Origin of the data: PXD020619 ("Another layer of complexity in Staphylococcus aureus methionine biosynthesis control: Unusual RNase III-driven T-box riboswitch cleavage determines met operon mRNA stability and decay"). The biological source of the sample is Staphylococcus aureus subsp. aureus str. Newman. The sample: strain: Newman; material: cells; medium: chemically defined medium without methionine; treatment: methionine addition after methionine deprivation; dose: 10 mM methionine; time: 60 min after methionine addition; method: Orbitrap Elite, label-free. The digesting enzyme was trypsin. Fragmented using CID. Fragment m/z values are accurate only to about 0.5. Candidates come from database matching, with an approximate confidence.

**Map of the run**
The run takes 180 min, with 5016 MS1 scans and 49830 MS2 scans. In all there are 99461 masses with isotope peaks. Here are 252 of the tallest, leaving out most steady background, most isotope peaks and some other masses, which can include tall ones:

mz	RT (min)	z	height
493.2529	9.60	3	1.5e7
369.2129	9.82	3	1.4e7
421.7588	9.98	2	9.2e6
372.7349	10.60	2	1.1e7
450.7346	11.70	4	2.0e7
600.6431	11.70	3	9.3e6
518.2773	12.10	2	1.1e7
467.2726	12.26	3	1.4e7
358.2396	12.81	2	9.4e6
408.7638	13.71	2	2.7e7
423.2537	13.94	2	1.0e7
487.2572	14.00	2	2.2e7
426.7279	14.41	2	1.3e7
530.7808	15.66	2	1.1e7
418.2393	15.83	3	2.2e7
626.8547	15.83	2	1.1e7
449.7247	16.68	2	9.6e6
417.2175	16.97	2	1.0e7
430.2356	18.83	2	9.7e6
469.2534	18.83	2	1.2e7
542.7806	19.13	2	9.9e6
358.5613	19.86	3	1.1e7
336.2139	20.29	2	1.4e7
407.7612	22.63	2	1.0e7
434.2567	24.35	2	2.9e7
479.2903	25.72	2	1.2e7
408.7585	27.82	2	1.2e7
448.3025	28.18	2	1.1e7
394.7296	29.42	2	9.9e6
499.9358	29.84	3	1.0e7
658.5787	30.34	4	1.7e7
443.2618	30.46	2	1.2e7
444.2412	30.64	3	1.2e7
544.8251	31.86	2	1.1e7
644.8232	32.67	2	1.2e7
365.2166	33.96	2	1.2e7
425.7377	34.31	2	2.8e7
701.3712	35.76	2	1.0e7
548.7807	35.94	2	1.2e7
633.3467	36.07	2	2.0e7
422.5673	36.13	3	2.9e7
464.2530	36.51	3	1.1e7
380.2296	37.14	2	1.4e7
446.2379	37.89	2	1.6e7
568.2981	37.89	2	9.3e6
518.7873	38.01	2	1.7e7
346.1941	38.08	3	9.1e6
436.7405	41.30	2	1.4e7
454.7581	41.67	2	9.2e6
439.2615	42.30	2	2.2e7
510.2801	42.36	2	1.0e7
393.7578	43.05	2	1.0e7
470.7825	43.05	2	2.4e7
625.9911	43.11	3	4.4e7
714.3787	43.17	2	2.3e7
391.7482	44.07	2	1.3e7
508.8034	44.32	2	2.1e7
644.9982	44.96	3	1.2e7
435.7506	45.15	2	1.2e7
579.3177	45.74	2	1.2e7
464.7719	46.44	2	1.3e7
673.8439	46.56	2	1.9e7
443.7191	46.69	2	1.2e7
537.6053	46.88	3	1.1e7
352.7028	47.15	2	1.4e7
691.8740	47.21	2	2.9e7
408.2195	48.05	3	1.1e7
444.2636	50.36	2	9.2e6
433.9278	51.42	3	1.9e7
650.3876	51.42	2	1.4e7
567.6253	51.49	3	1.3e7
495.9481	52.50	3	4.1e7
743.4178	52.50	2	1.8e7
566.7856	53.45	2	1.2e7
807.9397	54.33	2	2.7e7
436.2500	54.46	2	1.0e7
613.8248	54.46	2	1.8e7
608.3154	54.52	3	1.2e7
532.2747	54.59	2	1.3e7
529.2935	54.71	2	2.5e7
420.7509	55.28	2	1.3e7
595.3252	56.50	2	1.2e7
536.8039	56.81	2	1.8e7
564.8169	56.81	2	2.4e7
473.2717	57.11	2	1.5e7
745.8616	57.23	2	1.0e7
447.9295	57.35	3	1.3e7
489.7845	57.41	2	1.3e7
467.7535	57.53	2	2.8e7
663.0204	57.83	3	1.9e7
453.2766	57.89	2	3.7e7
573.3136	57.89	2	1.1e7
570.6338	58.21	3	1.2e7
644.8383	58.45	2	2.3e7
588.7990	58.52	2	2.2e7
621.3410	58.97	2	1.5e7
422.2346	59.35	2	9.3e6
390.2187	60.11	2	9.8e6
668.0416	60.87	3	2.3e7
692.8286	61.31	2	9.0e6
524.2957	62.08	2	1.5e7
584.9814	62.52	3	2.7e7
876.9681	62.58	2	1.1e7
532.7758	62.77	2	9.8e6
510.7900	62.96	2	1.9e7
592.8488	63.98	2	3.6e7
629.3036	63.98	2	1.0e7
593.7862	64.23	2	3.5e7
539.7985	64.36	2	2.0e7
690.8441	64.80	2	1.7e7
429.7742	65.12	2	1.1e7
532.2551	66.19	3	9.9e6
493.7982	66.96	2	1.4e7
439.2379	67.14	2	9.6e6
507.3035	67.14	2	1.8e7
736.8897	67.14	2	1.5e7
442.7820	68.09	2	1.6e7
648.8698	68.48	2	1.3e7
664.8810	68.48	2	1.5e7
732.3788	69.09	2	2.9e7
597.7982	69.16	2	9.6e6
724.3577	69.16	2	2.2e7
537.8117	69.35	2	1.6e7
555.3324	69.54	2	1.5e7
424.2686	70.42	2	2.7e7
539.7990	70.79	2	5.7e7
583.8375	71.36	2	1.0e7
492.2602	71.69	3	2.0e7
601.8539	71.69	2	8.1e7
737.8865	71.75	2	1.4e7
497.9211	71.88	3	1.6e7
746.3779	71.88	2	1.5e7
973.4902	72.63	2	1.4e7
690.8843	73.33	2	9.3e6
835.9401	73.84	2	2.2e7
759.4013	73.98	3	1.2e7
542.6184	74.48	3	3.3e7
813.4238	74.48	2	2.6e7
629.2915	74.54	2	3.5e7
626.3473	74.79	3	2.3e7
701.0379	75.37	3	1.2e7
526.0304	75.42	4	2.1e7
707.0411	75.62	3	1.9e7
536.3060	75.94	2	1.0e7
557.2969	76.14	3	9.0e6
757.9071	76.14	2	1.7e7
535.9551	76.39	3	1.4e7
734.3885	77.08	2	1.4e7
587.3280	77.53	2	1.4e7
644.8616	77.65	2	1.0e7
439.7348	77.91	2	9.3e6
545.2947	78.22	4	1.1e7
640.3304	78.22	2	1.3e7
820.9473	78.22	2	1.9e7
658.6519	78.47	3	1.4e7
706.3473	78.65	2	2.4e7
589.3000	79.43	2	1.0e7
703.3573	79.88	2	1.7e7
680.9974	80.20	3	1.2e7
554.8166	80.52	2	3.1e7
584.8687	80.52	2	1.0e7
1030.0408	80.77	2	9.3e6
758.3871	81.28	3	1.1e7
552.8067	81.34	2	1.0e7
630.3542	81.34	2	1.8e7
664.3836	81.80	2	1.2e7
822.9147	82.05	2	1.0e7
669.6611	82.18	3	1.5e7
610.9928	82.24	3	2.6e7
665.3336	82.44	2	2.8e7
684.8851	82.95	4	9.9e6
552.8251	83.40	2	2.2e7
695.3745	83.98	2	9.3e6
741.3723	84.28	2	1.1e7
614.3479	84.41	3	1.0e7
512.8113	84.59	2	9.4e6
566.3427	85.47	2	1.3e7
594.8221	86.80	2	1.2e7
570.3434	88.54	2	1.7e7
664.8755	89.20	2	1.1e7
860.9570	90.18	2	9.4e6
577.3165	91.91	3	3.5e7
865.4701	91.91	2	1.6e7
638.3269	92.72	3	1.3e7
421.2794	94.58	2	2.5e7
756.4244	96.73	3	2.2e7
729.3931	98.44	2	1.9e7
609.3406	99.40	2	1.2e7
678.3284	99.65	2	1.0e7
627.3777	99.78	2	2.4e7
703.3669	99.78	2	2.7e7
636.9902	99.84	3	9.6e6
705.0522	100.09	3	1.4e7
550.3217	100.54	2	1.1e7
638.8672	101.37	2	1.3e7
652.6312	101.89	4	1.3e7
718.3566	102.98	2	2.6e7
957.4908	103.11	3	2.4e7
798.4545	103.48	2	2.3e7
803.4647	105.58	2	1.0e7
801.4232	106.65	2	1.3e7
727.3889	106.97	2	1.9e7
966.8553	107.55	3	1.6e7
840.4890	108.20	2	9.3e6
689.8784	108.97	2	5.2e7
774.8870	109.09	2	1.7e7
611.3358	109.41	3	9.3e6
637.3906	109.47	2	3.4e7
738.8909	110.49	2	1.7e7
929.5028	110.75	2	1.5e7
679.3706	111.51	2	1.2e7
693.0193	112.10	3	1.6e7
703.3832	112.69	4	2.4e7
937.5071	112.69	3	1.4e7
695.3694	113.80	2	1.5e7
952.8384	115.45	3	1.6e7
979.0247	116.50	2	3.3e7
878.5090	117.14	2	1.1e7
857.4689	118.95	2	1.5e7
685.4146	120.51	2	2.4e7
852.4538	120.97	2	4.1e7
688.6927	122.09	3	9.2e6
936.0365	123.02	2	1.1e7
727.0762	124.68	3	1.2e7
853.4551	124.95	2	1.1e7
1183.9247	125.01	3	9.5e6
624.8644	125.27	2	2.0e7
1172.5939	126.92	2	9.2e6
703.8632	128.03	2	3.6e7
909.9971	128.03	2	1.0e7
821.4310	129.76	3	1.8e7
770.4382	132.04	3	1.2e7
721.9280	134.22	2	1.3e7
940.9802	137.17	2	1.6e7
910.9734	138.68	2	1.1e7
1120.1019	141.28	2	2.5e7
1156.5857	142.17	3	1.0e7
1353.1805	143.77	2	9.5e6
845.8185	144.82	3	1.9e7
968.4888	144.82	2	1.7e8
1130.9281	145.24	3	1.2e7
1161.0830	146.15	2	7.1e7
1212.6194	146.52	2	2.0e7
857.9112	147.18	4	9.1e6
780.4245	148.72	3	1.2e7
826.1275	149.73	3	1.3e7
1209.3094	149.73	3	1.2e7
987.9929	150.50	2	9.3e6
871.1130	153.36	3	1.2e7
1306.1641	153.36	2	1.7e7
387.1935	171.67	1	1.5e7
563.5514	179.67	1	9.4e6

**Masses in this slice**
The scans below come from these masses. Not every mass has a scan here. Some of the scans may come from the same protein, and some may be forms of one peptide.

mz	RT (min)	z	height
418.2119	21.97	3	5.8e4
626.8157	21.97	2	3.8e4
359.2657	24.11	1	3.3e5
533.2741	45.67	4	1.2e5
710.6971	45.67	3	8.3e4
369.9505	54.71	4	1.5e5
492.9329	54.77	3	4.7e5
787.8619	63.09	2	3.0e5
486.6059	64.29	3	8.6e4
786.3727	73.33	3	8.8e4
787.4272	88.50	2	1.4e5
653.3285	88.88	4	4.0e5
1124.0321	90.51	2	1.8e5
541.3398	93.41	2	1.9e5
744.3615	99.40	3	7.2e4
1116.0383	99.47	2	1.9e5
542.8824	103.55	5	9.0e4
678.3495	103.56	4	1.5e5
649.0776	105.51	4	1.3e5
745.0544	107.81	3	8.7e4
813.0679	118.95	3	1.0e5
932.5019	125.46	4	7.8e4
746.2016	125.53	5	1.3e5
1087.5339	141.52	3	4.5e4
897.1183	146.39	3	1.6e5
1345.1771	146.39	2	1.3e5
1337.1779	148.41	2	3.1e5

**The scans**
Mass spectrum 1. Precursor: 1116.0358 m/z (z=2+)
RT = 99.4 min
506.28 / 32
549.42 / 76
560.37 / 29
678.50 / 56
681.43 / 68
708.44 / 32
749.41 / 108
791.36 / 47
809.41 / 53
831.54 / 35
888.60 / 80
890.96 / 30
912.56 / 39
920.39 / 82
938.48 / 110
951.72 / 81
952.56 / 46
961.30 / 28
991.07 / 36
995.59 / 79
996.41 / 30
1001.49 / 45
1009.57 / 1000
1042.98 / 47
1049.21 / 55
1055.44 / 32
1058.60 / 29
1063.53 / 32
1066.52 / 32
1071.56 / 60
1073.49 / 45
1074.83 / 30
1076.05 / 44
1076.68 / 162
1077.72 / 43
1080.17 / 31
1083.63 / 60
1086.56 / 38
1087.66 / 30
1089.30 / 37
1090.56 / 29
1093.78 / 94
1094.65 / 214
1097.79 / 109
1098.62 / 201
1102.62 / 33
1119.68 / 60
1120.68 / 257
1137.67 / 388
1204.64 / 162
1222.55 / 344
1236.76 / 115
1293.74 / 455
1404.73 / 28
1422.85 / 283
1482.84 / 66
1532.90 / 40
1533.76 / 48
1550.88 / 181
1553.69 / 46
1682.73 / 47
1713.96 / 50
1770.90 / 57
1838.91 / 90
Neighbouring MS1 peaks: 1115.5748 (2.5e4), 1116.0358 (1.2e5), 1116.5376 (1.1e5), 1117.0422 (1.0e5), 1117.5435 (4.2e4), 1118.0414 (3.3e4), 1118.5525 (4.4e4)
Possible sequences:
  LTDMGYQEGVQPYAEGVFVK (0.99)
From: Carbamoyl phosphate synthase large chain (carB, A6QGA4)
Peak labels: y5+ 549.42; y6+ 678.50; b6+ 681.43; y7+ 749.41; b7-H2O+ 791.36; b7+ 809.41; y8+ 912.56; b8-H2O+ 920.39; b8+ 938.48; y17++ 951.72; b9+ 995.59; b9+ isotope 996.41; y9+ 1009.57; a10+ 1066.52; b10-H2O+ 1076.68; b10-H2O+ isotope 1077.72; b10+ 1094.65; y10-H2O+ 1119.68; y10-NH3+ 1120.68; y10+ 1137.67; b11-H2O+ 1204.64; b11+ 1222.55; y11+ 1236.76; y12+ 1293.74; y13-H2O+ 1404.73; y13+ 1422.85; b13+ 1482.84; y14-H2O+ 1532.90; y14-NH3+ 1533.76; y14+ 1550.88; b14+ 1553.69; b15+ 1682.73; y15+ 1713.96; y16+ 1770.90; b17+ 1838.91

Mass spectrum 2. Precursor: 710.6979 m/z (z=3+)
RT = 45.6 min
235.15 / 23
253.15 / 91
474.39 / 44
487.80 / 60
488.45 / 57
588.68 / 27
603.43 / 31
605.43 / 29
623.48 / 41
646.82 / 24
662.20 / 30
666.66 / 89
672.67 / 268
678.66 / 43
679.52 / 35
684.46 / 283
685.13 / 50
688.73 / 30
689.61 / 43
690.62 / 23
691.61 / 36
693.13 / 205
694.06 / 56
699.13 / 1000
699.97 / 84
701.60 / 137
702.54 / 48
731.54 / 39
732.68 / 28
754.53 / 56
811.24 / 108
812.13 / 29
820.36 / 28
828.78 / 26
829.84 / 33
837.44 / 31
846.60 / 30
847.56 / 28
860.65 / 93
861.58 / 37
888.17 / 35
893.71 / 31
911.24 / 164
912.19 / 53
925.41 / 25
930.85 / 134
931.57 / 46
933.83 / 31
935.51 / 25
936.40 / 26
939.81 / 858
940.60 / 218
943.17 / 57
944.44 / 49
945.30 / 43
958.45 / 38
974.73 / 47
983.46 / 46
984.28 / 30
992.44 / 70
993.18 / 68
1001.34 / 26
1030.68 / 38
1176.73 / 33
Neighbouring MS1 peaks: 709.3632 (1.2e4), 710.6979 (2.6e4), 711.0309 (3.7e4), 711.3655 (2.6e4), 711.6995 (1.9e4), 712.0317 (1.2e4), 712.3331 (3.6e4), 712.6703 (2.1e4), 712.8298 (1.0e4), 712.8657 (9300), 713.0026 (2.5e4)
Possible sequences:
  DHGTVLMTVSDKDKEEVVK (0.99)
From: Carbamoyl phosphate synthase large chain (carB, A6QGA4)
Peak labels: b2-H2O+ 235.15; b2+ 253.15; y4+ 474.39; y5+ 603.43; y18+++ 672.67; y6+ 731.54; y14++ 811.24; b8-H2O+ 837.44; y7+ 846.60; y15++ 860.65; y16++ 911.24; y17-H2O++ or y17-NH3++ 930.85; y17++ 939.81; b17++ 943.17; b18++ 992.44; y10+ 1176.73

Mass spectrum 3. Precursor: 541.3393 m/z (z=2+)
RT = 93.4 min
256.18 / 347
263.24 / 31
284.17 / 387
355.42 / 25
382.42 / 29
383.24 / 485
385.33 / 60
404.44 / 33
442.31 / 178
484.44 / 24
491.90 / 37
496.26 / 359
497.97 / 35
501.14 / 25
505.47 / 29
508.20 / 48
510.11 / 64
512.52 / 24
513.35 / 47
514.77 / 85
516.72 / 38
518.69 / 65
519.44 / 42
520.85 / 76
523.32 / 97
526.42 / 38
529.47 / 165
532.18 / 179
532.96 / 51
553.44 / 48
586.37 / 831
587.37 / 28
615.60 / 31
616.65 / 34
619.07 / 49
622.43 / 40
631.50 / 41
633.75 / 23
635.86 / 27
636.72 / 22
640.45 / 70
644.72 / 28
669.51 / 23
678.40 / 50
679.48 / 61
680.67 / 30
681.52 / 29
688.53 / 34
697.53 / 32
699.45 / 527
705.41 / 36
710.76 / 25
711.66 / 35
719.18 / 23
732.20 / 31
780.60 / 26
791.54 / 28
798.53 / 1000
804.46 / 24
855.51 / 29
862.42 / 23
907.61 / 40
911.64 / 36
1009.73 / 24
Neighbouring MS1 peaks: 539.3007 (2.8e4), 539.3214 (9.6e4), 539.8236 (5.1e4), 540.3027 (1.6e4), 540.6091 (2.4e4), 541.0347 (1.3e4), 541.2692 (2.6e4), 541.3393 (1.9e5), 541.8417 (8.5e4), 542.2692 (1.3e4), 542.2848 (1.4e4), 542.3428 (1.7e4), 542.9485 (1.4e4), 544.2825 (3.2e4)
Possible sequences:
  [+57.0215]-ILVLGSGPIR (0.75)
From: Carbamoyl phosphate synthase large chain (carB, A6QGA4), if the peptide is right
Peak labels: a2+ 256.18; b2+ 284.17; b3+ 383.24; y3+ 385.33; y4+ 442.31; b4+ 496.26; y5+ 529.47; precursor-H2O++ 532.18; b5+ 553.44; y6+ 586.37; y6+ isotope 587.37; b6-H2O+ 622.43; b6+ 640.45; a7+ 669.51; b7-H2O+ 679.48; b7-H2O+ isotope 680.67; b7+ 697.53; y7+ 699.45; y8-H2O+ 780.60; y8+ 798.53; b9+ 907.61; y9+ 911.64

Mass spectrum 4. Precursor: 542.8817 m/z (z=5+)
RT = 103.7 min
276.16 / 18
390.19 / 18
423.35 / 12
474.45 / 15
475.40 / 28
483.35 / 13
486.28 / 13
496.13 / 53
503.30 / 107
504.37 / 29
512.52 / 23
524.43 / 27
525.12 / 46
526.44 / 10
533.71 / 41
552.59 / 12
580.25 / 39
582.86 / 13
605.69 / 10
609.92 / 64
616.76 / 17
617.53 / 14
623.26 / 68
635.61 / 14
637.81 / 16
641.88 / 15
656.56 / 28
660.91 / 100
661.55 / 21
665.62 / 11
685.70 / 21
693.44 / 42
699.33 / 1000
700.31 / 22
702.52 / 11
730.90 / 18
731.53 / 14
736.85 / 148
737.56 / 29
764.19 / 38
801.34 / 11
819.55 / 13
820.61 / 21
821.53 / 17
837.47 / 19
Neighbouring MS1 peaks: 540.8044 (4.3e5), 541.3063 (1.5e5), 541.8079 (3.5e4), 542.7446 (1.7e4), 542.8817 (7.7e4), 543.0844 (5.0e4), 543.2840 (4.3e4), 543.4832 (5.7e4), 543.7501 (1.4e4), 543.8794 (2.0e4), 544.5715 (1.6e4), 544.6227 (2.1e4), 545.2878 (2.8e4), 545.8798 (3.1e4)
Possible sequences:
  FQNIIDIEHQLKEHQGDLEYLK (0.99)
From: Carbamoyl phosphate synthase large chain (carB, A6QGA4)
Peak labels: b4+ 503.30; b4+ isotope 504.37; y16+++ 660.91; y17+++ 699.33; y12++ or y18+++ 736.85

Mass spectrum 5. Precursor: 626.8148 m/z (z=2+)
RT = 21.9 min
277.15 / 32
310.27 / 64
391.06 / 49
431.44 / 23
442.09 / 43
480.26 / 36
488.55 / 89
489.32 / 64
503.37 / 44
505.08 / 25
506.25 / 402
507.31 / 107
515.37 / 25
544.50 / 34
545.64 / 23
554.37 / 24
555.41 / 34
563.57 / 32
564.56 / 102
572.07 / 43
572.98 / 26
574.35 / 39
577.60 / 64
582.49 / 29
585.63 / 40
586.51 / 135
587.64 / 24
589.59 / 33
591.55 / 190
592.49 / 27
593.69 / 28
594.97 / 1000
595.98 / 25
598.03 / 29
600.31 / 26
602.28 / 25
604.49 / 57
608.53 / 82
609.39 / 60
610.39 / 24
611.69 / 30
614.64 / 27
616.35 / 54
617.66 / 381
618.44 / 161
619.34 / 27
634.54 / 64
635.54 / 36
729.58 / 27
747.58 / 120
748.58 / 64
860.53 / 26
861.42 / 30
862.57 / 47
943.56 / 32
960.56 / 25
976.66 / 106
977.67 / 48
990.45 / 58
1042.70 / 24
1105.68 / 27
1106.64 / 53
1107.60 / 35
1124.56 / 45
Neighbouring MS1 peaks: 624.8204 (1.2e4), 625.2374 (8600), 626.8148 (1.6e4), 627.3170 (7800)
Possible sequences:
  M[+15.9949]ENDIKPVYK (0.99)
From: Carbamoyl phosphate synthase large chain (carB, A6QGA4)
Peak labels: b2+ 277.15; y2+ 310.27; b4+ 506.25; b4+ isotope 507.31; b5-NH3+ 602.28; precursor-H2O++ 617.66; b5+ 619.34; y5+ 634.54; y6+ 747.58; y6+ isotope 748.58; y7+ 862.57; b8+ 943.56; y8+ 976.66; y8+ isotope 977.67; y9+ 1105.68; b9+ 1106.64; b9+ isotope 1107.60

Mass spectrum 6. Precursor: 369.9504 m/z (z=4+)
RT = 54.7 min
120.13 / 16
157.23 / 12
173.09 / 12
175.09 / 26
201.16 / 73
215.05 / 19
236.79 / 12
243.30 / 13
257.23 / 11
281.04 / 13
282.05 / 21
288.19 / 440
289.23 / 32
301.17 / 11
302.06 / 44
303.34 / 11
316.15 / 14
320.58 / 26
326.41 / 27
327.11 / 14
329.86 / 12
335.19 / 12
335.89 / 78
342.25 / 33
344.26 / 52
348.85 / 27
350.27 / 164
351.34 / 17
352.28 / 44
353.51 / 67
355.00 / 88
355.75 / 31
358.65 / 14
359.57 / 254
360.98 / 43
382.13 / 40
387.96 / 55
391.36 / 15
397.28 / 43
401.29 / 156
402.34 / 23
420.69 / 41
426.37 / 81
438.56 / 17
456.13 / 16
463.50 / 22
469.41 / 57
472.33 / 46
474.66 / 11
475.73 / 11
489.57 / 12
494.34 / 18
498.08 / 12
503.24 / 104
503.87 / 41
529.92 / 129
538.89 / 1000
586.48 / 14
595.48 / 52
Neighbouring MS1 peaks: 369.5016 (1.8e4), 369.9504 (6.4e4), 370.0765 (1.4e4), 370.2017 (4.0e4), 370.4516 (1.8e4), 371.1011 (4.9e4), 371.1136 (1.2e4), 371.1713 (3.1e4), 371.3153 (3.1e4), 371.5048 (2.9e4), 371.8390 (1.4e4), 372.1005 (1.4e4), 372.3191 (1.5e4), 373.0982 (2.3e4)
Possible sequences:
  AEDRKEFEALLR (0.99)
From: Carbamoyl phosphate synthase large chain (carB, A6QGA4)
Peak labels: y1+ 175.09; y2+ 288.19; b9+++ 359.57; y3+ 401.29; y3+ isotope 402.34; y10+++ 426.37; b8++ or y8++ 503.24; b9-H2O++ 529.92; b9++ 538.89; b10++ 595.48

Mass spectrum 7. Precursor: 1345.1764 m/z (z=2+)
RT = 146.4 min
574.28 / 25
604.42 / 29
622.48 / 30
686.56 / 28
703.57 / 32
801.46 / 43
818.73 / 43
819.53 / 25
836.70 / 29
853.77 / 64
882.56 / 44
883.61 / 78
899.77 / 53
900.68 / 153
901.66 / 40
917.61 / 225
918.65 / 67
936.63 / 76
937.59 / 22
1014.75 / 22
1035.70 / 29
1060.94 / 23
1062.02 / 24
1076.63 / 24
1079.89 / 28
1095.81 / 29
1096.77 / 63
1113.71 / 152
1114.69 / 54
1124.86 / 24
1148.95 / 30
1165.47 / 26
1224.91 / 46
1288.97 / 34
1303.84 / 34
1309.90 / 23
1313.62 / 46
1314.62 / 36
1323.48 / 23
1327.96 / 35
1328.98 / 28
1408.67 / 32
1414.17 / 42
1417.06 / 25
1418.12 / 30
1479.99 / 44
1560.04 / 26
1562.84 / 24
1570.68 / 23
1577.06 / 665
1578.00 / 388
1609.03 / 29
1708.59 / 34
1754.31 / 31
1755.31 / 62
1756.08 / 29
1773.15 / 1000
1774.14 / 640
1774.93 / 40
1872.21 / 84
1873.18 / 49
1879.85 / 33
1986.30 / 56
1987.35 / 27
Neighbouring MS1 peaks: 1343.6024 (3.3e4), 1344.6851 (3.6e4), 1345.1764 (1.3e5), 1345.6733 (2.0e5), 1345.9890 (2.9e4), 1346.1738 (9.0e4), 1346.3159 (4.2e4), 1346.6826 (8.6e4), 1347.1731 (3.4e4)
Possible sequences:
  TLM[+15.9949]NDLNVPVPESDIVNTVEQAFK (0.90)
From: Carbamoyl phosphate synthase large chain (carB, A6QGA4)
Peak labels: y5+ 622.48; b6-H2O+ 686.56; y6-H2O+ 703.57; b7-NH3+ 801.46; b7+ 818.73; b7+ isotope 819.53; b8-H2O+ 899.77; b8-NH3+ 900.68; b8-NH3+ isotope 901.66; b8+ 917.61; y8+ 936.63; y8+ isotope 937.59; b9+ 1014.75; y9+ 1035.70; b10-H2O+ 1095.81; b10-NH3+ 1096.77; b10+ 1113.71; b10+ isotope 1114.69; y10+ 1148.95; y13+ 1479.99; y14-NH3+ 1560.04; y14+ 1577.06; y14+ isotope 1578.00; y16+ 1773.15; y16+ isotope 1774.14; y17+ 1872.21; y17+ isotope 1873.18; y18+ 1986.30; y18+ isotope 1987.35

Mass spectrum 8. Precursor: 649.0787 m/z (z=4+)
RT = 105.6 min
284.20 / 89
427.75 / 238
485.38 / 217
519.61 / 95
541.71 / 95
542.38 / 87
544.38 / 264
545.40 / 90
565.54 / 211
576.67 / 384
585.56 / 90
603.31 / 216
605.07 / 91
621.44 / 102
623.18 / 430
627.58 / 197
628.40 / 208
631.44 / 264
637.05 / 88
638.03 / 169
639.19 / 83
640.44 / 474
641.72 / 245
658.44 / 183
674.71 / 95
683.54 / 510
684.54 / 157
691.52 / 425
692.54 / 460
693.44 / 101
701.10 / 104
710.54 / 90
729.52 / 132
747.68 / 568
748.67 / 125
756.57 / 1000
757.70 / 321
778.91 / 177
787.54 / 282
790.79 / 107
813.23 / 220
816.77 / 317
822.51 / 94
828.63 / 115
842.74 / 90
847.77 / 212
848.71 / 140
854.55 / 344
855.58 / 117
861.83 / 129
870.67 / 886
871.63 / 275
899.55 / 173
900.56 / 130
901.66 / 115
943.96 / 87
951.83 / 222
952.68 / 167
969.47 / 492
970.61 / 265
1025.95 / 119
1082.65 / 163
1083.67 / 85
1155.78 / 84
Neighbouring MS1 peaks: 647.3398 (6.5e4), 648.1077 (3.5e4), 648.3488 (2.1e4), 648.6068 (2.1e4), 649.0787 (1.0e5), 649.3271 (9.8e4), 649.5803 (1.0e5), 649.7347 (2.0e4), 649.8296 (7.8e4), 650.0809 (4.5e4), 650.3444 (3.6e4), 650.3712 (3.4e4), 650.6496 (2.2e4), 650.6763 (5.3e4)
Possible sequences:
  RGTTLEEIHNMTQIDYFFLHK (0.99)
From: Carbamoyl phosphate synthase large chain (carB, A6QGA4)
Peak labels: y2+ 284.20; y7++ 485.38; y4+ 544.38; y4+ isotope 545.40; b10++ 576.67; b6-H2O+ 640.44; b6+ 658.44; y5+ 691.52; b12++ 692.54; b13-H2O++ 747.68; b13++ 756.57; y12++ 778.91; b7+ 787.54; b14++ or y20+++ 813.23; b20+++ 816.77; y13++ 847.77; y6+ 854.55; y6+ isotope 855.58; b15++ 870.67; y7+ 969.47; y7+ isotope 970.61; y8+ 1082.65; y8+ isotope 1083.67; b19++ 1155.78

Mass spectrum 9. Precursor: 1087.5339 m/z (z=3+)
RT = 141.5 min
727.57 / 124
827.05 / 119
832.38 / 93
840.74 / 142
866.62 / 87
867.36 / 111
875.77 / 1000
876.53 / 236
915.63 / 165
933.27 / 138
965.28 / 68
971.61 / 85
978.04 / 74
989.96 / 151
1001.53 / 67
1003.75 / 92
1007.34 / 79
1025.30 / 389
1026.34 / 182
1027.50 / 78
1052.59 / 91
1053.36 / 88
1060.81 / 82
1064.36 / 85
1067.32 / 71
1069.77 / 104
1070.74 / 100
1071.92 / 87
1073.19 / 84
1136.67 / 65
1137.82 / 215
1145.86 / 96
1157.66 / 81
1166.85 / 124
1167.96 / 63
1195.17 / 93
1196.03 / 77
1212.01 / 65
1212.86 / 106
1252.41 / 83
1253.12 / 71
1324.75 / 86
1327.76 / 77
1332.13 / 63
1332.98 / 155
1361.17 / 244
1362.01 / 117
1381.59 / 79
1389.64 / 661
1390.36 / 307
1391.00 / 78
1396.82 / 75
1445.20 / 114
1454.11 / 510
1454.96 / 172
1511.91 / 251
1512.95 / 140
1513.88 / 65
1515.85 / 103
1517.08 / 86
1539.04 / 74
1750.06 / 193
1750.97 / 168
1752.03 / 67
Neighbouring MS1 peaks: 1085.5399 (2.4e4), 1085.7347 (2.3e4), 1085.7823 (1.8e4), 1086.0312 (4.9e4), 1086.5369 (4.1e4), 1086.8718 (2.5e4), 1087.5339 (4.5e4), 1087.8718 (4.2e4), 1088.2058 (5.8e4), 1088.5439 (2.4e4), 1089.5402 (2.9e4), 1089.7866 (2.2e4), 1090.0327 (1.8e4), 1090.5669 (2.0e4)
Possible sequences:
  ALGIEGGC[+57.0215]NVQLALDPHSFDYYIIEVNPR (0.90)
From: Carbamoyl phosphate synthase large chain (carB, A6QGA4)
Peak labels: y6+ 727.57; y13++ 827.05; y7+ 840.74; y14-H2O++ 866.62; y14++ 875.77; y15++ 933.27; b10+ 971.61; y16++ 989.96; y8+ 1003.75; y26+++ 1007.34; y17++ 1025.30; y19-H2O++ 1136.67; y19++ 1145.86; y9+ 1166.85; y9+ isotope 1167.96; y20++ 1195.17; b12+ 1212.86; y21++ 1252.41; y24++ 1389.64; b14+ 1396.82; y25++ 1454.11; b15+ 1511.91; b15+ isotope 1512.95; y12+ 1515.85; y27++ 1539.04; y14+ 1750.06; y14+ isotope 1750.97

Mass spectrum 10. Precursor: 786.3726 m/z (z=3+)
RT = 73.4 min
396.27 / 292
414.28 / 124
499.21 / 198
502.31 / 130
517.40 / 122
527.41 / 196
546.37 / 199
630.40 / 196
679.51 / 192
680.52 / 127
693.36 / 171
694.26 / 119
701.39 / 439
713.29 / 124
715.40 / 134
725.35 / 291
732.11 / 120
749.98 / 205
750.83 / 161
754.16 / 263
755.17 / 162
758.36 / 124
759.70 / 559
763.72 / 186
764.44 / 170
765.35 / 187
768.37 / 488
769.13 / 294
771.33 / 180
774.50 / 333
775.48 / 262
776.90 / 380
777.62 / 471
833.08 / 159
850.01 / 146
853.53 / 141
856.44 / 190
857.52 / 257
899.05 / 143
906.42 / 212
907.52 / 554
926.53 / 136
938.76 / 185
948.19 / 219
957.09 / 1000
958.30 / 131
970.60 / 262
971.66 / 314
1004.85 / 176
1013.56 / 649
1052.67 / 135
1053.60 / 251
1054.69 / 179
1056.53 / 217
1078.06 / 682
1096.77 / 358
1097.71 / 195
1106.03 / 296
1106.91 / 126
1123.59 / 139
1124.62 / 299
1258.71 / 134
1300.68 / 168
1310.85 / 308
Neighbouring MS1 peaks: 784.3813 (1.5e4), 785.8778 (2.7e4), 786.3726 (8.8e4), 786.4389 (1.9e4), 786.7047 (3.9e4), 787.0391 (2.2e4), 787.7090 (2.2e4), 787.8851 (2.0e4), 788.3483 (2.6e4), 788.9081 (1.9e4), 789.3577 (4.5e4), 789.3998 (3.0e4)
Possible sequences:
  AMEIVDNDKELENYM[+15.9949]TQAVK (0.99)
From: Carbamoyl phosphate synthase large chain (carB, A6QGA4)
Peak labels: y5+ 546.37; y6+ 693.36; b14++ 833.08; y14++ 850.01; y7+ 856.44; b15++ 906.42; y15++ 907.52; y16++ or b16++ 957.09; y8+ 970.60; y17++ 1013.56; b18++ 1056.53; y18++ 1078.06; b19++ 1106.03; b11+ 1258.71

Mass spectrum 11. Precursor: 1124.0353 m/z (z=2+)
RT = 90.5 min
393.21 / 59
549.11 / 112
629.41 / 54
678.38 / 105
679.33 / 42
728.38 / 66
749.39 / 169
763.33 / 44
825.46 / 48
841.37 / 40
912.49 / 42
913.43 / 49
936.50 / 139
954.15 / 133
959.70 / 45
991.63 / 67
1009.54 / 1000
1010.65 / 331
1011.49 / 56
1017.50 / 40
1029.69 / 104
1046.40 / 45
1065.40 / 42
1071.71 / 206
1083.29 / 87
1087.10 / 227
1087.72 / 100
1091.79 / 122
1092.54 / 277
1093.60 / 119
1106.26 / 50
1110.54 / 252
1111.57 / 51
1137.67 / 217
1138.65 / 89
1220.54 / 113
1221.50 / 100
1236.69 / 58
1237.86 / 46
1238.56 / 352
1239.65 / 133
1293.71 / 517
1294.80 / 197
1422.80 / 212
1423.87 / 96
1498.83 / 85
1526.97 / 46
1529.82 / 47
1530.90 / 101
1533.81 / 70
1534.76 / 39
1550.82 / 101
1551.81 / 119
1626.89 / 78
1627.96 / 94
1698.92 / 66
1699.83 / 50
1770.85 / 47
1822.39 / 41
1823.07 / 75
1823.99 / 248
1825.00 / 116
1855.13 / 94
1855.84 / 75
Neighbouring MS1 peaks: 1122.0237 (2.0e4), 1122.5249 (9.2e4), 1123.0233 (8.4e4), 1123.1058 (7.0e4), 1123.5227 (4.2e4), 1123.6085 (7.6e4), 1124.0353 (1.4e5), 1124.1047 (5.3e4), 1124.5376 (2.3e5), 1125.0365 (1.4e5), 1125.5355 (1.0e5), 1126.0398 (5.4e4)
Compared with scan 1, this peptide measures about 16.00 Da heavier. Shared peaks include scan 1's y8+, y9+, y10+, y11+, y12+, y13+, y14+ and y16+. Shifted by that mass, divided by the ion's charge: scan 1's b7+ to 825.46, b10+ to 1110.54, b11+ to 1238.56, b15+ to 1698.92, y17++ to 959.70.
Possible sequences:
  LTDM[+15.9949]GYQEGVQPYAEGVFVK (0.99)
From: Carbamoyl phosphate synthase large chain (carB, A6QGA4)
Peak labels: y3+ 393.21; y6+ 678.38; y7+ 749.39; b7+ 825.46; y8+ 912.49; b8-H2O+ 936.50; y17++ 959.70; y9-H2O+ 991.63; y9+ 1009.54; y9+ isotope 1010.65; b10-H2O+ 1092.54; b10-H2O+ isotope 1093.60; b10+ 1110.54; b10+ isotope 1111.57; y10+ 1137.67; y10+ isotope 1138.65; b11-H2O+ 1220.54; y11+ 1236.69; y11+ isotope 1237.86; b11+ 1238.56; b11+ isotope 1239.65; y12+ 1293.71; y12+ isotope 1294.80; y13+ 1422.80; y13+ isotope 1423.87; y14-NH3+ 1533.81; y14-NH3+ isotope 1534.76; y14+ 1550.82; b14-H2O+ 1551.81; b15+ 1698.92; b15+ isotope 1699.83; y16+ 1770.85

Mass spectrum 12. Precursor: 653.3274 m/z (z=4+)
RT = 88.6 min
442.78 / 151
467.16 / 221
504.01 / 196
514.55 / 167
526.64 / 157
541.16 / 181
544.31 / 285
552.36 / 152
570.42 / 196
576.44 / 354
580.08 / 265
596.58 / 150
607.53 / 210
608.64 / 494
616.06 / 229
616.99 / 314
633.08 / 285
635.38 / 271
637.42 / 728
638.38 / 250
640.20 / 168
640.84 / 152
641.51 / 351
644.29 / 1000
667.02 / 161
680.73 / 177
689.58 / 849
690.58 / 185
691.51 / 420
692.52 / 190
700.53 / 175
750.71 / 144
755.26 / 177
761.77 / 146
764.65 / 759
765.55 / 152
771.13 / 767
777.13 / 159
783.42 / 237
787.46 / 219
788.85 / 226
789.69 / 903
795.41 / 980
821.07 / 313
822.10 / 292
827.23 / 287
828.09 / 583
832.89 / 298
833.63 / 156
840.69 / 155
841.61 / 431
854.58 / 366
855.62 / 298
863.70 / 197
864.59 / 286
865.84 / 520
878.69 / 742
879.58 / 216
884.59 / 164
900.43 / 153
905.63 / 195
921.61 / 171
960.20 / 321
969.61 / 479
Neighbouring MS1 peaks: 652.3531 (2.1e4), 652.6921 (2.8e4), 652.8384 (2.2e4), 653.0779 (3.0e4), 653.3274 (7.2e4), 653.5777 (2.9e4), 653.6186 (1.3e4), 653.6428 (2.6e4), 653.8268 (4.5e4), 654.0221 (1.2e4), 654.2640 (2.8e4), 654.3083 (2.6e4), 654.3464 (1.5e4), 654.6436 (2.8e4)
Possible sequences:
  RGTTLEEIHNM[+15.9949]TQIDYFFLHK with an M+1 precursor (0.98)
From: Carbamoyl phosphate synthase large chain (carB, A6QGA4)
Peak labels: y4+ 544.31; b10++ 576.44; y14+++ 608.64; b17+++ 689.58; y5+ 691.51; y5+ isotope 692.52; b12++ 700.53; b13++ 764.65; b7+ 787.46; b14++ 821.07; y6+ 854.58; b15++ 878.69; b8+ 900.43; b16++ 960.20; y7+ 969.61

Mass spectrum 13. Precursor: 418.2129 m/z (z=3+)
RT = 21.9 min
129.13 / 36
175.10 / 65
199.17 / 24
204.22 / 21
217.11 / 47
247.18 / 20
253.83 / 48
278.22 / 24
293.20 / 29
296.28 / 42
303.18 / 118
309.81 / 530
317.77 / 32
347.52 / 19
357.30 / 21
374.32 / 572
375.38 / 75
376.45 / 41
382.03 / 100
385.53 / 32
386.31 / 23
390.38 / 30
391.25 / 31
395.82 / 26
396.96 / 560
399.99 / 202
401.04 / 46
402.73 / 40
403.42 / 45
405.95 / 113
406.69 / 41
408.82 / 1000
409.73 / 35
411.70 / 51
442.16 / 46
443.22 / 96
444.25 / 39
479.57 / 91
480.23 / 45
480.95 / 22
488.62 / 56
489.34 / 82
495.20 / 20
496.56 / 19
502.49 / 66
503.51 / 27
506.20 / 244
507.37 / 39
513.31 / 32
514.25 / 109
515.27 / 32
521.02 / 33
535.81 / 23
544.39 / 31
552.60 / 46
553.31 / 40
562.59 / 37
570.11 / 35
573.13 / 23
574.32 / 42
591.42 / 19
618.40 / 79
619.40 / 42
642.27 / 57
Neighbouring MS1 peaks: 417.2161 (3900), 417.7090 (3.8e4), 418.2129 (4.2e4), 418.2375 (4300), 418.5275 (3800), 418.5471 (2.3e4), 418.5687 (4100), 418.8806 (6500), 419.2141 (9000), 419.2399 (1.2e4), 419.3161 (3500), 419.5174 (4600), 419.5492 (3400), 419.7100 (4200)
Possible sequences:
  M[+15.9949]ENDIKPVYK (0.99)
From: Carbamoyl phosphate synthase large chain (carB, A6QGA4)
Peak labels: y2+ or b5++ 309.81; y6++ or b6++ 374.32; y3+ 408.82; y3+ isotope 409.73; y8-H2O++ 479.57; y4+ 506.20; y4+ isotope 507.37

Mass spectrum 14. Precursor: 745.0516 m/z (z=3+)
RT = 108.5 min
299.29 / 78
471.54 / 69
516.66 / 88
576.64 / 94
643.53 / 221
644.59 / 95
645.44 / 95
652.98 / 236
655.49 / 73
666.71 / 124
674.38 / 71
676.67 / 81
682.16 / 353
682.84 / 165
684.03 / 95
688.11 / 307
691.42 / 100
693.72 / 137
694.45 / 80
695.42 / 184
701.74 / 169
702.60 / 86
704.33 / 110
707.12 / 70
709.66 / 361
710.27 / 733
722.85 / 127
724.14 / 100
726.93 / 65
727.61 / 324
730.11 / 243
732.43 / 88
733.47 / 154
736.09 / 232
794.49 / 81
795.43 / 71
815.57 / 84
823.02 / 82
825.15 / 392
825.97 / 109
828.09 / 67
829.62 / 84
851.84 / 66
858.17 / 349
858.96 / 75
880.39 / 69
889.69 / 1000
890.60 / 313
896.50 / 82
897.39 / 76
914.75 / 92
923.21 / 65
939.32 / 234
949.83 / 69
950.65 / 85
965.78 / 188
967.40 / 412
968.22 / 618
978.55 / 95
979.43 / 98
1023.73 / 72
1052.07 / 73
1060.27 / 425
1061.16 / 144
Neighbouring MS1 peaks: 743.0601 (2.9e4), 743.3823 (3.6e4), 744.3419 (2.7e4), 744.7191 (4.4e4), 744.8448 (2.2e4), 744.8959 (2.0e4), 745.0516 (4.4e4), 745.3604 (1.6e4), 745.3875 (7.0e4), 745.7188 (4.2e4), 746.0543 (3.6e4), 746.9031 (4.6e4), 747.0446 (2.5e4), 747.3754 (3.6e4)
Possible sequences:
  IGQGVEFDYATVHAVWAIQK with an M+1 precursor (0.95)
From: Carbamoyl phosphate synthase large chain (carB, A6QGA4)
Peak labels: b3+ 299.29; y5+ 645.44; y18+++ 688.11; y19+++ 707.12; b13++ 709.66; b14-H2O++ 736.09; b15++ 794.49; y7+ 815.57; y14++ 825.15; y15-H2O++ 880.39; y15++ 889.69; b17++ 923.21; y16++ 939.32; y17++ 967.40; b18++ 979.43; y19++ 1060.27

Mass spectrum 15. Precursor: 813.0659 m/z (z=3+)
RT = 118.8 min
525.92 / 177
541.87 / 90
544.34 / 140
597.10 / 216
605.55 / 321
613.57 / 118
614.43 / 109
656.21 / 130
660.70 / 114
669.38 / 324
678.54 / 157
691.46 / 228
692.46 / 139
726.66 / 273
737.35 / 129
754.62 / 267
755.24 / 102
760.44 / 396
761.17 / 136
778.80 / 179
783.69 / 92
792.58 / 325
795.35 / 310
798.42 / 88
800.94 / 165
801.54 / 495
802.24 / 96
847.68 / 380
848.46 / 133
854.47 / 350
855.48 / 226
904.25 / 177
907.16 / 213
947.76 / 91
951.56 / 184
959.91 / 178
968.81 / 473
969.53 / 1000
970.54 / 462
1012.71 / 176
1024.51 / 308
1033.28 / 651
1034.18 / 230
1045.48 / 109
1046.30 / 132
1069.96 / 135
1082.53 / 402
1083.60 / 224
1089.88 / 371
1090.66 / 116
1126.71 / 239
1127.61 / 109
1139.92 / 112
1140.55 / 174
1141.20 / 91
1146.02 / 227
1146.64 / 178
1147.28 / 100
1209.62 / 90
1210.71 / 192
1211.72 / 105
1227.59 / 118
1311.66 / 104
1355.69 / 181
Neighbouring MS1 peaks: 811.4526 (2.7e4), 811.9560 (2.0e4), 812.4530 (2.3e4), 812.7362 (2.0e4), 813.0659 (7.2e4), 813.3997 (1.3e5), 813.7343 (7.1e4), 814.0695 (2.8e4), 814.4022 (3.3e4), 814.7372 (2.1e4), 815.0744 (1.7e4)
Relative to scan 8, the neutral mass is about 156.11 Da lighter. Recurring here: scan 8's y4+, y5+, y6+, y7+, y8+ and y13++. Moved by the same mass, divided by the ion's charge: scan 8's b13++ to 678.54 (b12++ here), b15++ to 792.58 (b14++ here).
Possible sequences:
  GTTLEEIHNMTQIDYFFLHK (0.99)
From: Carbamoyl phosphate synthase large chain (carB, A6QGA4)
Peak labels: y8++ 541.87; y4+ 544.34; b12-H2O++ 669.38; b12++ 678.54; y5+ 691.46; y18+++ 760.44; b14++ 792.58; y13++ 847.68; y6+ 854.47; y6+ isotope 855.48; y14++ 904.25; b16++ 947.76; y15++ 968.81; y7+ 969.53; y7+ isotope 970.54; y16++ 1033.28; y8+ 1082.53; y8+ isotope 1083.60; y17++ 1089.88; b10+ 1126.71; b10+ isotope 1127.61; b19++ 1146.02; b11-H2O+ 1209.62; y9+ 1210.71; y9+ isotope 1211.72; b11+ 1227.59; y10+ 1311.66; b12+ 1355.69

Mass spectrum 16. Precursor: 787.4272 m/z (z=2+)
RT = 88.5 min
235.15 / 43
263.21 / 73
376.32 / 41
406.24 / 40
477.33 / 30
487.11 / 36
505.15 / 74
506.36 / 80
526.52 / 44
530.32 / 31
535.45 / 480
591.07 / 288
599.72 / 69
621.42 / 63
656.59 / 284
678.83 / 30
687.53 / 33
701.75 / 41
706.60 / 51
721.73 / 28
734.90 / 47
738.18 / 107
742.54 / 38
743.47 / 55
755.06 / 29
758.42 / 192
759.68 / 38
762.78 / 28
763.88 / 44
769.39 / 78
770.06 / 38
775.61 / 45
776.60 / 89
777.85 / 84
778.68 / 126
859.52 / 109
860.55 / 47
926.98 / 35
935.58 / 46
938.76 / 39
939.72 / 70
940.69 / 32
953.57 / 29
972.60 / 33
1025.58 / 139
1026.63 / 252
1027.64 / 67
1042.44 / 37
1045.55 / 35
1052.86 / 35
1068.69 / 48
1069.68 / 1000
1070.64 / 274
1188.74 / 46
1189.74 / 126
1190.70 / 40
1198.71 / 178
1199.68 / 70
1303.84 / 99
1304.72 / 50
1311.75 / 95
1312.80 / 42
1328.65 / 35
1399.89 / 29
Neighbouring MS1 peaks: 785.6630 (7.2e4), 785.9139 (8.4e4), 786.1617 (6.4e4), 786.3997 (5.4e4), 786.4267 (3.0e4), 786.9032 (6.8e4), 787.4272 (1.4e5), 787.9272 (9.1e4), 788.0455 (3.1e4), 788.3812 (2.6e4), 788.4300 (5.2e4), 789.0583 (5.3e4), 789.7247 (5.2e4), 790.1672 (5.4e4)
Possible sequences:
  VYIEPLTHDFIAR (0.90)
From: Carbamoyl phosphate synthase large chain (carB, A6QGA4)
Peak labels: a2+ 235.15; b2+ 263.21; b3+ 376.32; a4+ 477.33; y4+ 506.36; y9++ 535.45; y10-H2O++ 591.07; y5+ 621.42; y11++ 656.59; a6+ 687.53; y12++ 738.18; y6+ 758.42; precursor-H2O++ 778.68; y7+ 859.52; y7+ isotope 860.55; b8-H2O+ 935.58; b8+ 953.57; y8+ 972.60; b9+ 1068.69; y9+ 1069.68; y9+ isotope 1070.64; y10+ 1198.71; y10+ isotope 1199.68; y11+ 1311.75; y11+ isotope 1312.80; b11+ 1328.65; b12+ 1399.89

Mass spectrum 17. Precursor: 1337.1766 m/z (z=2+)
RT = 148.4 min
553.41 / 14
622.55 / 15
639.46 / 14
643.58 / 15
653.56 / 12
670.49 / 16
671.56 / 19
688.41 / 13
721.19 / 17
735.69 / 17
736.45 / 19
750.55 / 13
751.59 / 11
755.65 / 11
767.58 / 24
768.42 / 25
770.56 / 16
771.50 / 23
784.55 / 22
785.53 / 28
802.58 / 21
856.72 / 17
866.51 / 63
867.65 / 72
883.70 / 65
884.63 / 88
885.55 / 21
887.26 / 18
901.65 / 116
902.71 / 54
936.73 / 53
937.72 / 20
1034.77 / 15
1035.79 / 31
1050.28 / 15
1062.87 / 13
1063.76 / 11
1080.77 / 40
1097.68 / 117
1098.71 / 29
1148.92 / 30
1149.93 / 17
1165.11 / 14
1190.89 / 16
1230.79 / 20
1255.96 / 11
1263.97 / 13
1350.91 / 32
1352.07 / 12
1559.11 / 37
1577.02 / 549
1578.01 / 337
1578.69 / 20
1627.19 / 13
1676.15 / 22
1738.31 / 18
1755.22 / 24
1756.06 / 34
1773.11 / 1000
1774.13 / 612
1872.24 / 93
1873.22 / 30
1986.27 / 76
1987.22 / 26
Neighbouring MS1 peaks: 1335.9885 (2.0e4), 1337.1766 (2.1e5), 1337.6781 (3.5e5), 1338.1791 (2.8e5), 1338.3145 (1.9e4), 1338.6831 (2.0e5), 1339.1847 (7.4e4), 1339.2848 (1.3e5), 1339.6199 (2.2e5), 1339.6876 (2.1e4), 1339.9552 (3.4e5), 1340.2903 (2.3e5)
Relative to scan 7, the neutral mass is about 16.00 Da lighter. Recurring here: that scan's y5+, y8+, y9+, y10+, y14+, y16+, y17+ and y18+. Shifted by that mass: that scan's b7+ to 802.58, b8+ to 901.65, b10+ to 1097.68.
Possible sequences:
  TLMNDLNVPVPESDIVNTVEQAFK (0.99)
From: Carbamoyl phosphate synthase large chain (carB, A6QGA4)
Peak labels: y5+ 622.55; b6-NH3+ 671.56; b7-H2O+ 784.55; b7-NH3+ 785.53; b7+ 802.58; b8-H2O+ 883.70; b8-NH3+ 884.63; b8-NH3+ isotope 885.55; b8+ 901.65; b8+ isotope 902.71; y8+ 936.73; y8+ isotope 937.72; y9+ 1035.79; b10-NH3+ 1080.77; b10+ 1097.68; b10+ isotope 1098.71; y10+ 1148.92; y10+ isotope 1149.93; y12+ 1350.91; y12+ isotope 1352.07; y14-H2O+ 1559.11; y14+ 1577.02; y14+ isotope 1578.01; y15+ 1676.15; y16-H2O+ 1755.22; y16-NH3+ 1756.06; y16+ 1773.11; y16+ isotope 1774.13; y17+ 1872.24; y17+ isotope 1873.22; y18+ 1986.27; y18+ isotope 1987.22

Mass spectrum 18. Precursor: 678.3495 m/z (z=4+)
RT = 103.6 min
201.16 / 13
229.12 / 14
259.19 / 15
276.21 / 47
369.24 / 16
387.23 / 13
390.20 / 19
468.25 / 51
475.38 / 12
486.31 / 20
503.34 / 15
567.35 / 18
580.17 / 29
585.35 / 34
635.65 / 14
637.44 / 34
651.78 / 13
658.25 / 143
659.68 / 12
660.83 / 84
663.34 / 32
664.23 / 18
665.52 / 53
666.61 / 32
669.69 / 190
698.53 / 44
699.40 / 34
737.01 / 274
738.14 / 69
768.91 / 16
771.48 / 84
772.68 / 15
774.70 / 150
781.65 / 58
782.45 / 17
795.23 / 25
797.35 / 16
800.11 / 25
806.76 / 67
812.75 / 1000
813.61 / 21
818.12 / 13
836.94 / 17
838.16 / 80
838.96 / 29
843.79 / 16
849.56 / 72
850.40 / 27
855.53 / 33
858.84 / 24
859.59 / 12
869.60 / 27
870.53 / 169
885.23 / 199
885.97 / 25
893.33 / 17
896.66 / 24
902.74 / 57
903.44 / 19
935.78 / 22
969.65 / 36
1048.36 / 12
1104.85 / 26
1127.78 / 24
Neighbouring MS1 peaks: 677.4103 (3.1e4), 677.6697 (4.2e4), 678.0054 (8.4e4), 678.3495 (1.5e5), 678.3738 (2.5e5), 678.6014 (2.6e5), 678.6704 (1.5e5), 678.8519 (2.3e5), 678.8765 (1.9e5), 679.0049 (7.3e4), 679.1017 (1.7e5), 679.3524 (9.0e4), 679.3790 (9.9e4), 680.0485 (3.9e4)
Possible sequences:
  FQNIIDIEHQLKEHQGDLEYLK (0.98)
From: Carbamoyl phosphate synthase large chain (carB, A6QGA4)
Peak labels: b2+ 276.21; y16+++ 660.83; y5+ 665.52; y12++ or y18+++ 737.01; y19+++ 774.70; y20+++ 812.75; y14++ 869.60; y18++ 1104.85

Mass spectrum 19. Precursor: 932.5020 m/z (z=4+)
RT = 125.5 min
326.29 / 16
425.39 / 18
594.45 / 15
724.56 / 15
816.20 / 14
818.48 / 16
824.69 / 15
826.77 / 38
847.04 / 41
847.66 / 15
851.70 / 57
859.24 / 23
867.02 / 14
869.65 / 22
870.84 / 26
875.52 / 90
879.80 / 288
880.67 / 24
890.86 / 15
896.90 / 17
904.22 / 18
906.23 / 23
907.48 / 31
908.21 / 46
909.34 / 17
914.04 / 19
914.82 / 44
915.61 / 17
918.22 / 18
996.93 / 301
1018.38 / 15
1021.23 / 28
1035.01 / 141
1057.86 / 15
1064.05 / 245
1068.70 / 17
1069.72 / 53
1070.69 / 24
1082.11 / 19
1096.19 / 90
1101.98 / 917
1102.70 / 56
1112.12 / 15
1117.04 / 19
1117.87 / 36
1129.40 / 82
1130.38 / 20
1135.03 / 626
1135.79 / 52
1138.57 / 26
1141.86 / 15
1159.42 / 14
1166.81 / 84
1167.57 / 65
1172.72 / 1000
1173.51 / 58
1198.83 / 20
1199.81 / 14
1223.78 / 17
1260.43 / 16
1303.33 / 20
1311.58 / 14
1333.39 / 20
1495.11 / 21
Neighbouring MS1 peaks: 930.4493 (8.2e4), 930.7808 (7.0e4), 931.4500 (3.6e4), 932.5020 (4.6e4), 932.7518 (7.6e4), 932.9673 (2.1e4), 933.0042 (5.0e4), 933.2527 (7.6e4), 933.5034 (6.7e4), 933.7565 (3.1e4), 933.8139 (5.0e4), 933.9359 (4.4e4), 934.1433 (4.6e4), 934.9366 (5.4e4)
Against scan 16, the neutral mass is about 2153.14 Da heavier. Recurring here: that scan's y7+, y9+ and y10+.
Possible sequences:
  VILVNSNPATIMTDKEIADKVYIEPLTHDFIAR (0.90)
From: Carbamoyl phosphate synthase large chain (carB, A6QGA4)
Peak labels: y14++ 851.70; y7+ 859.24; y26+++ 996.93; y27+++ 1035.01; y9+ 1069.72; y9+ isotope 1070.69; y29+++ 1101.98; y19++ 1129.40; y30+++ 1135.03; y31+++ 1172.72; y10+ 1198.83; y10+ isotope 1199.81

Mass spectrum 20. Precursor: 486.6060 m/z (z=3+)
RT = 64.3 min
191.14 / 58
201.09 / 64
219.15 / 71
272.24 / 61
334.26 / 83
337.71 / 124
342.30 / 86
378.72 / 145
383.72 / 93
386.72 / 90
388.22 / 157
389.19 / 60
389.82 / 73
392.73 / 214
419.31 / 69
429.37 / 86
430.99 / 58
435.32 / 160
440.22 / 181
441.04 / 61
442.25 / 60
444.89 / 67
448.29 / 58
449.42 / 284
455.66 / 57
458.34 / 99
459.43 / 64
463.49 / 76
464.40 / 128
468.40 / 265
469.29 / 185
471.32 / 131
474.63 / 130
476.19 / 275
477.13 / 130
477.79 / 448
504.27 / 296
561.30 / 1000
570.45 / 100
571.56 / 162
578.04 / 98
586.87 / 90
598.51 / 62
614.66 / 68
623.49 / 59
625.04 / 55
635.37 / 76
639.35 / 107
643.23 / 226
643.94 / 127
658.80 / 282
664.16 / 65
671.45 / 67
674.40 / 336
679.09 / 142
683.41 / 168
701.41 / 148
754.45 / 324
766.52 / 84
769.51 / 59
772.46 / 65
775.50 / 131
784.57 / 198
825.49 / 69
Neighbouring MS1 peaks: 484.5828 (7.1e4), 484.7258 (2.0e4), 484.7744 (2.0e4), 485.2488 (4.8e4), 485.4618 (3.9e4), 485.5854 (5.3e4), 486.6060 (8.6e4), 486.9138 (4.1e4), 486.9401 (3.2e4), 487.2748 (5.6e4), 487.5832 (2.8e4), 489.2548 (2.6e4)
Possible sequences:
  LKNVDITLGPEMK (0.99)
From: Carbamoyl phosphate synthase large chain (carB, A6QGA4)
Peak labels: y6++ 337.71; b6++ 342.30; b7-H2O++ 383.72; y7++ 388.22; b7++ 392.73; y8++ 444.89; b8++ 449.42; b9++ 477.79; y4+ 504.27; y5+ 561.30; b5+ 570.45; y6+ 674.40; b6+ 683.41; b7-H2O+ 766.52; y7+ 775.50; b7+ 784.57

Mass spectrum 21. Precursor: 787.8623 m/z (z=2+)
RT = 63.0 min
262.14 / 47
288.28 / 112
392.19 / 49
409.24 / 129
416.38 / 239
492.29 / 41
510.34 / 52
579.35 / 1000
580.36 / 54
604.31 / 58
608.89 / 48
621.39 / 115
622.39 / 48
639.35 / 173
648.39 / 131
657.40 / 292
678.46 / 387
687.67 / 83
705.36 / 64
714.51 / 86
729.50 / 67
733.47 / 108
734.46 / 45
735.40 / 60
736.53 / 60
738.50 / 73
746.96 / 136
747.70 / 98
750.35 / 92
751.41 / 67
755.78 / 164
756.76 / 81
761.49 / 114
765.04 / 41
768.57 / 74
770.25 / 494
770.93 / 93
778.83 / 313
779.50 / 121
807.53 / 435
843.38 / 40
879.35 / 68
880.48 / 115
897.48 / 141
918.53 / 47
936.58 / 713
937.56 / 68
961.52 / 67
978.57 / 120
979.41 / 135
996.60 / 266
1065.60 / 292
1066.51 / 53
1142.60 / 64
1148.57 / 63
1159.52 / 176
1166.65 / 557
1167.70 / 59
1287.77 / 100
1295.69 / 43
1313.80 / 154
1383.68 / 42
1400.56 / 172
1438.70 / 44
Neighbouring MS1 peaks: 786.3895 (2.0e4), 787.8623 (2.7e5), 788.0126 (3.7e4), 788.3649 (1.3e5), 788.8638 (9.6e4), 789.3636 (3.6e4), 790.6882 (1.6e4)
Possible sequences:
  FNM[+15.9949]TEEEVYQLR (0.99)
From: Carbamoyl phosphate synthase large chain (carB, A6QGA4)
Peak labels: b2+ 262.14; y2+ 288.28; b3-NH3+ 392.19; b3+ 409.24; y3+ 416.38; b4-H2O+ 492.29; b4+ 510.34; y4+ 579.35; y4+ isotope 580.36; b5-H2O+ 621.39; b5+ 639.35; y10-H2O++ 648.39; y10++ 657.40; y5+ 678.46; y11-H2O++ 705.36; y11++ 714.51; b6-H2O+ 750.35; b6+ 768.57; precursor-H2O++ 778.83; y6+ 807.53; b7-H2O+ 879.35; b7-NH3+ 880.48; b7+ 897.48; y7-H2O+ 918.53; y7+ 936.58; y7+ isotope 937.56; b8-H2O+ 978.57; b8-NH3+ 979.41; b8+ 996.60; y8+ 1065.60; y8+ isotope 1066.51; b9-NH3+ 1142.60; y9-H2O+ 1148.57; b9+ 1159.52; y9+ 1166.65; y9+ isotope 1167.70; y10-H2O+ 1295.69; y10+ 1313.80; b11-NH3+ 1383.68; b11+ 1400.56

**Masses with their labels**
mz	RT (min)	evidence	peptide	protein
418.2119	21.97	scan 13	M[+15.9949]ENDIKPVYK	carB
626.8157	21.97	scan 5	M[+15.9949]ENDIKPVYK	carB
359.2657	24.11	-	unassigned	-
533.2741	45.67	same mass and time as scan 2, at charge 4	DHGTVLMTVSDKDKEEVVK	carB
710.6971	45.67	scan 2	DHGTVLMTVSDKDKEEVVK	carB
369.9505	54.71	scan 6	AEDRKEFEALLR	carB
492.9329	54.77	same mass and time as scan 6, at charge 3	AEDRKEFEALLR	carB
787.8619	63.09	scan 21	FNM[+15.9949]TEEEVYQLR	carB
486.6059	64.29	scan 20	LKNVDITLGPEMK	carB
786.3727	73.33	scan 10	AMEIVDNDKELENYM[+15.9949]TQAVK	carB
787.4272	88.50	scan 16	VYIEPLTHDFIAR	carB
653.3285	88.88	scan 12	RGTTLEEIHNM[+15.9949]TQIDYFFLHK with an M+1 precursor	carB
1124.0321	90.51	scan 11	LTDM[+15.9949]GYQEGVQPYAEGVFVK	carB
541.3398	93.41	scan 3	[+57.0215]-ILVLGSGPIR (uncertain)	carB, if the peptide is right
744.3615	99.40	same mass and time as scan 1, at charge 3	LTDMGYQEGVQPYAEGVFVK	carB
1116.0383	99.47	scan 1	LTDMGYQEGVQPYAEGVFVK	carB
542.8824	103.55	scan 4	FQNIIDIEHQLKEHQGDLEYLK	carB
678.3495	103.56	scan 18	FQNIIDIEHQLKEHQGDLEYLK	carB
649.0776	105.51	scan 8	RGTTLEEIHNMTQIDYFFLHK	carB
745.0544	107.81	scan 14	IGQGVEFDYATVHAVWAIQK with an M+1 precursor	carB
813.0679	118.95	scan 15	GTTLEEIHNMTQIDYFFLHK	carB
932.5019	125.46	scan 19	VILVNSNPATIMTDKEIADKVYIEPLTHDFIAR	carB
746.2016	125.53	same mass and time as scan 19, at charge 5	VILVNSNPATIMTDKEIADKVYIEPLTHDFIAR	carB
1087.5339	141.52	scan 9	ALGIEGGC[+57.0215]NVQLALDPHSFDYYIIEVNPR	carB
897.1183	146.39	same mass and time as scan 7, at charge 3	TLM[+15.9949]NDLNVPVPESDIVNTVEQAFK	carB
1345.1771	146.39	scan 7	TLM[+15.9949]NDLNVPVPESDIVNTVEQAFK	carB
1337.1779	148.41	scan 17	TLMNDLNVPVPESDIVNTVEQAFK	carB

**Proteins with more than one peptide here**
- Scans 1, 2, 4, 5, 6, 7, 8, 9, 10, 11, 12, 13, 14, 15, 16, 17, 18, 19, 20 and 21: 15 peptides of Carbamoyl phosphate synthase large chain (carB, A6QGA4). These scans cover residues 44-76, 134-157, 274-302, 441-483, 499-520, 564-583, 664-675, 716-735, 865-884, 893-905 and 934-952 of its 1057 residues. Scan 3 may belong here too.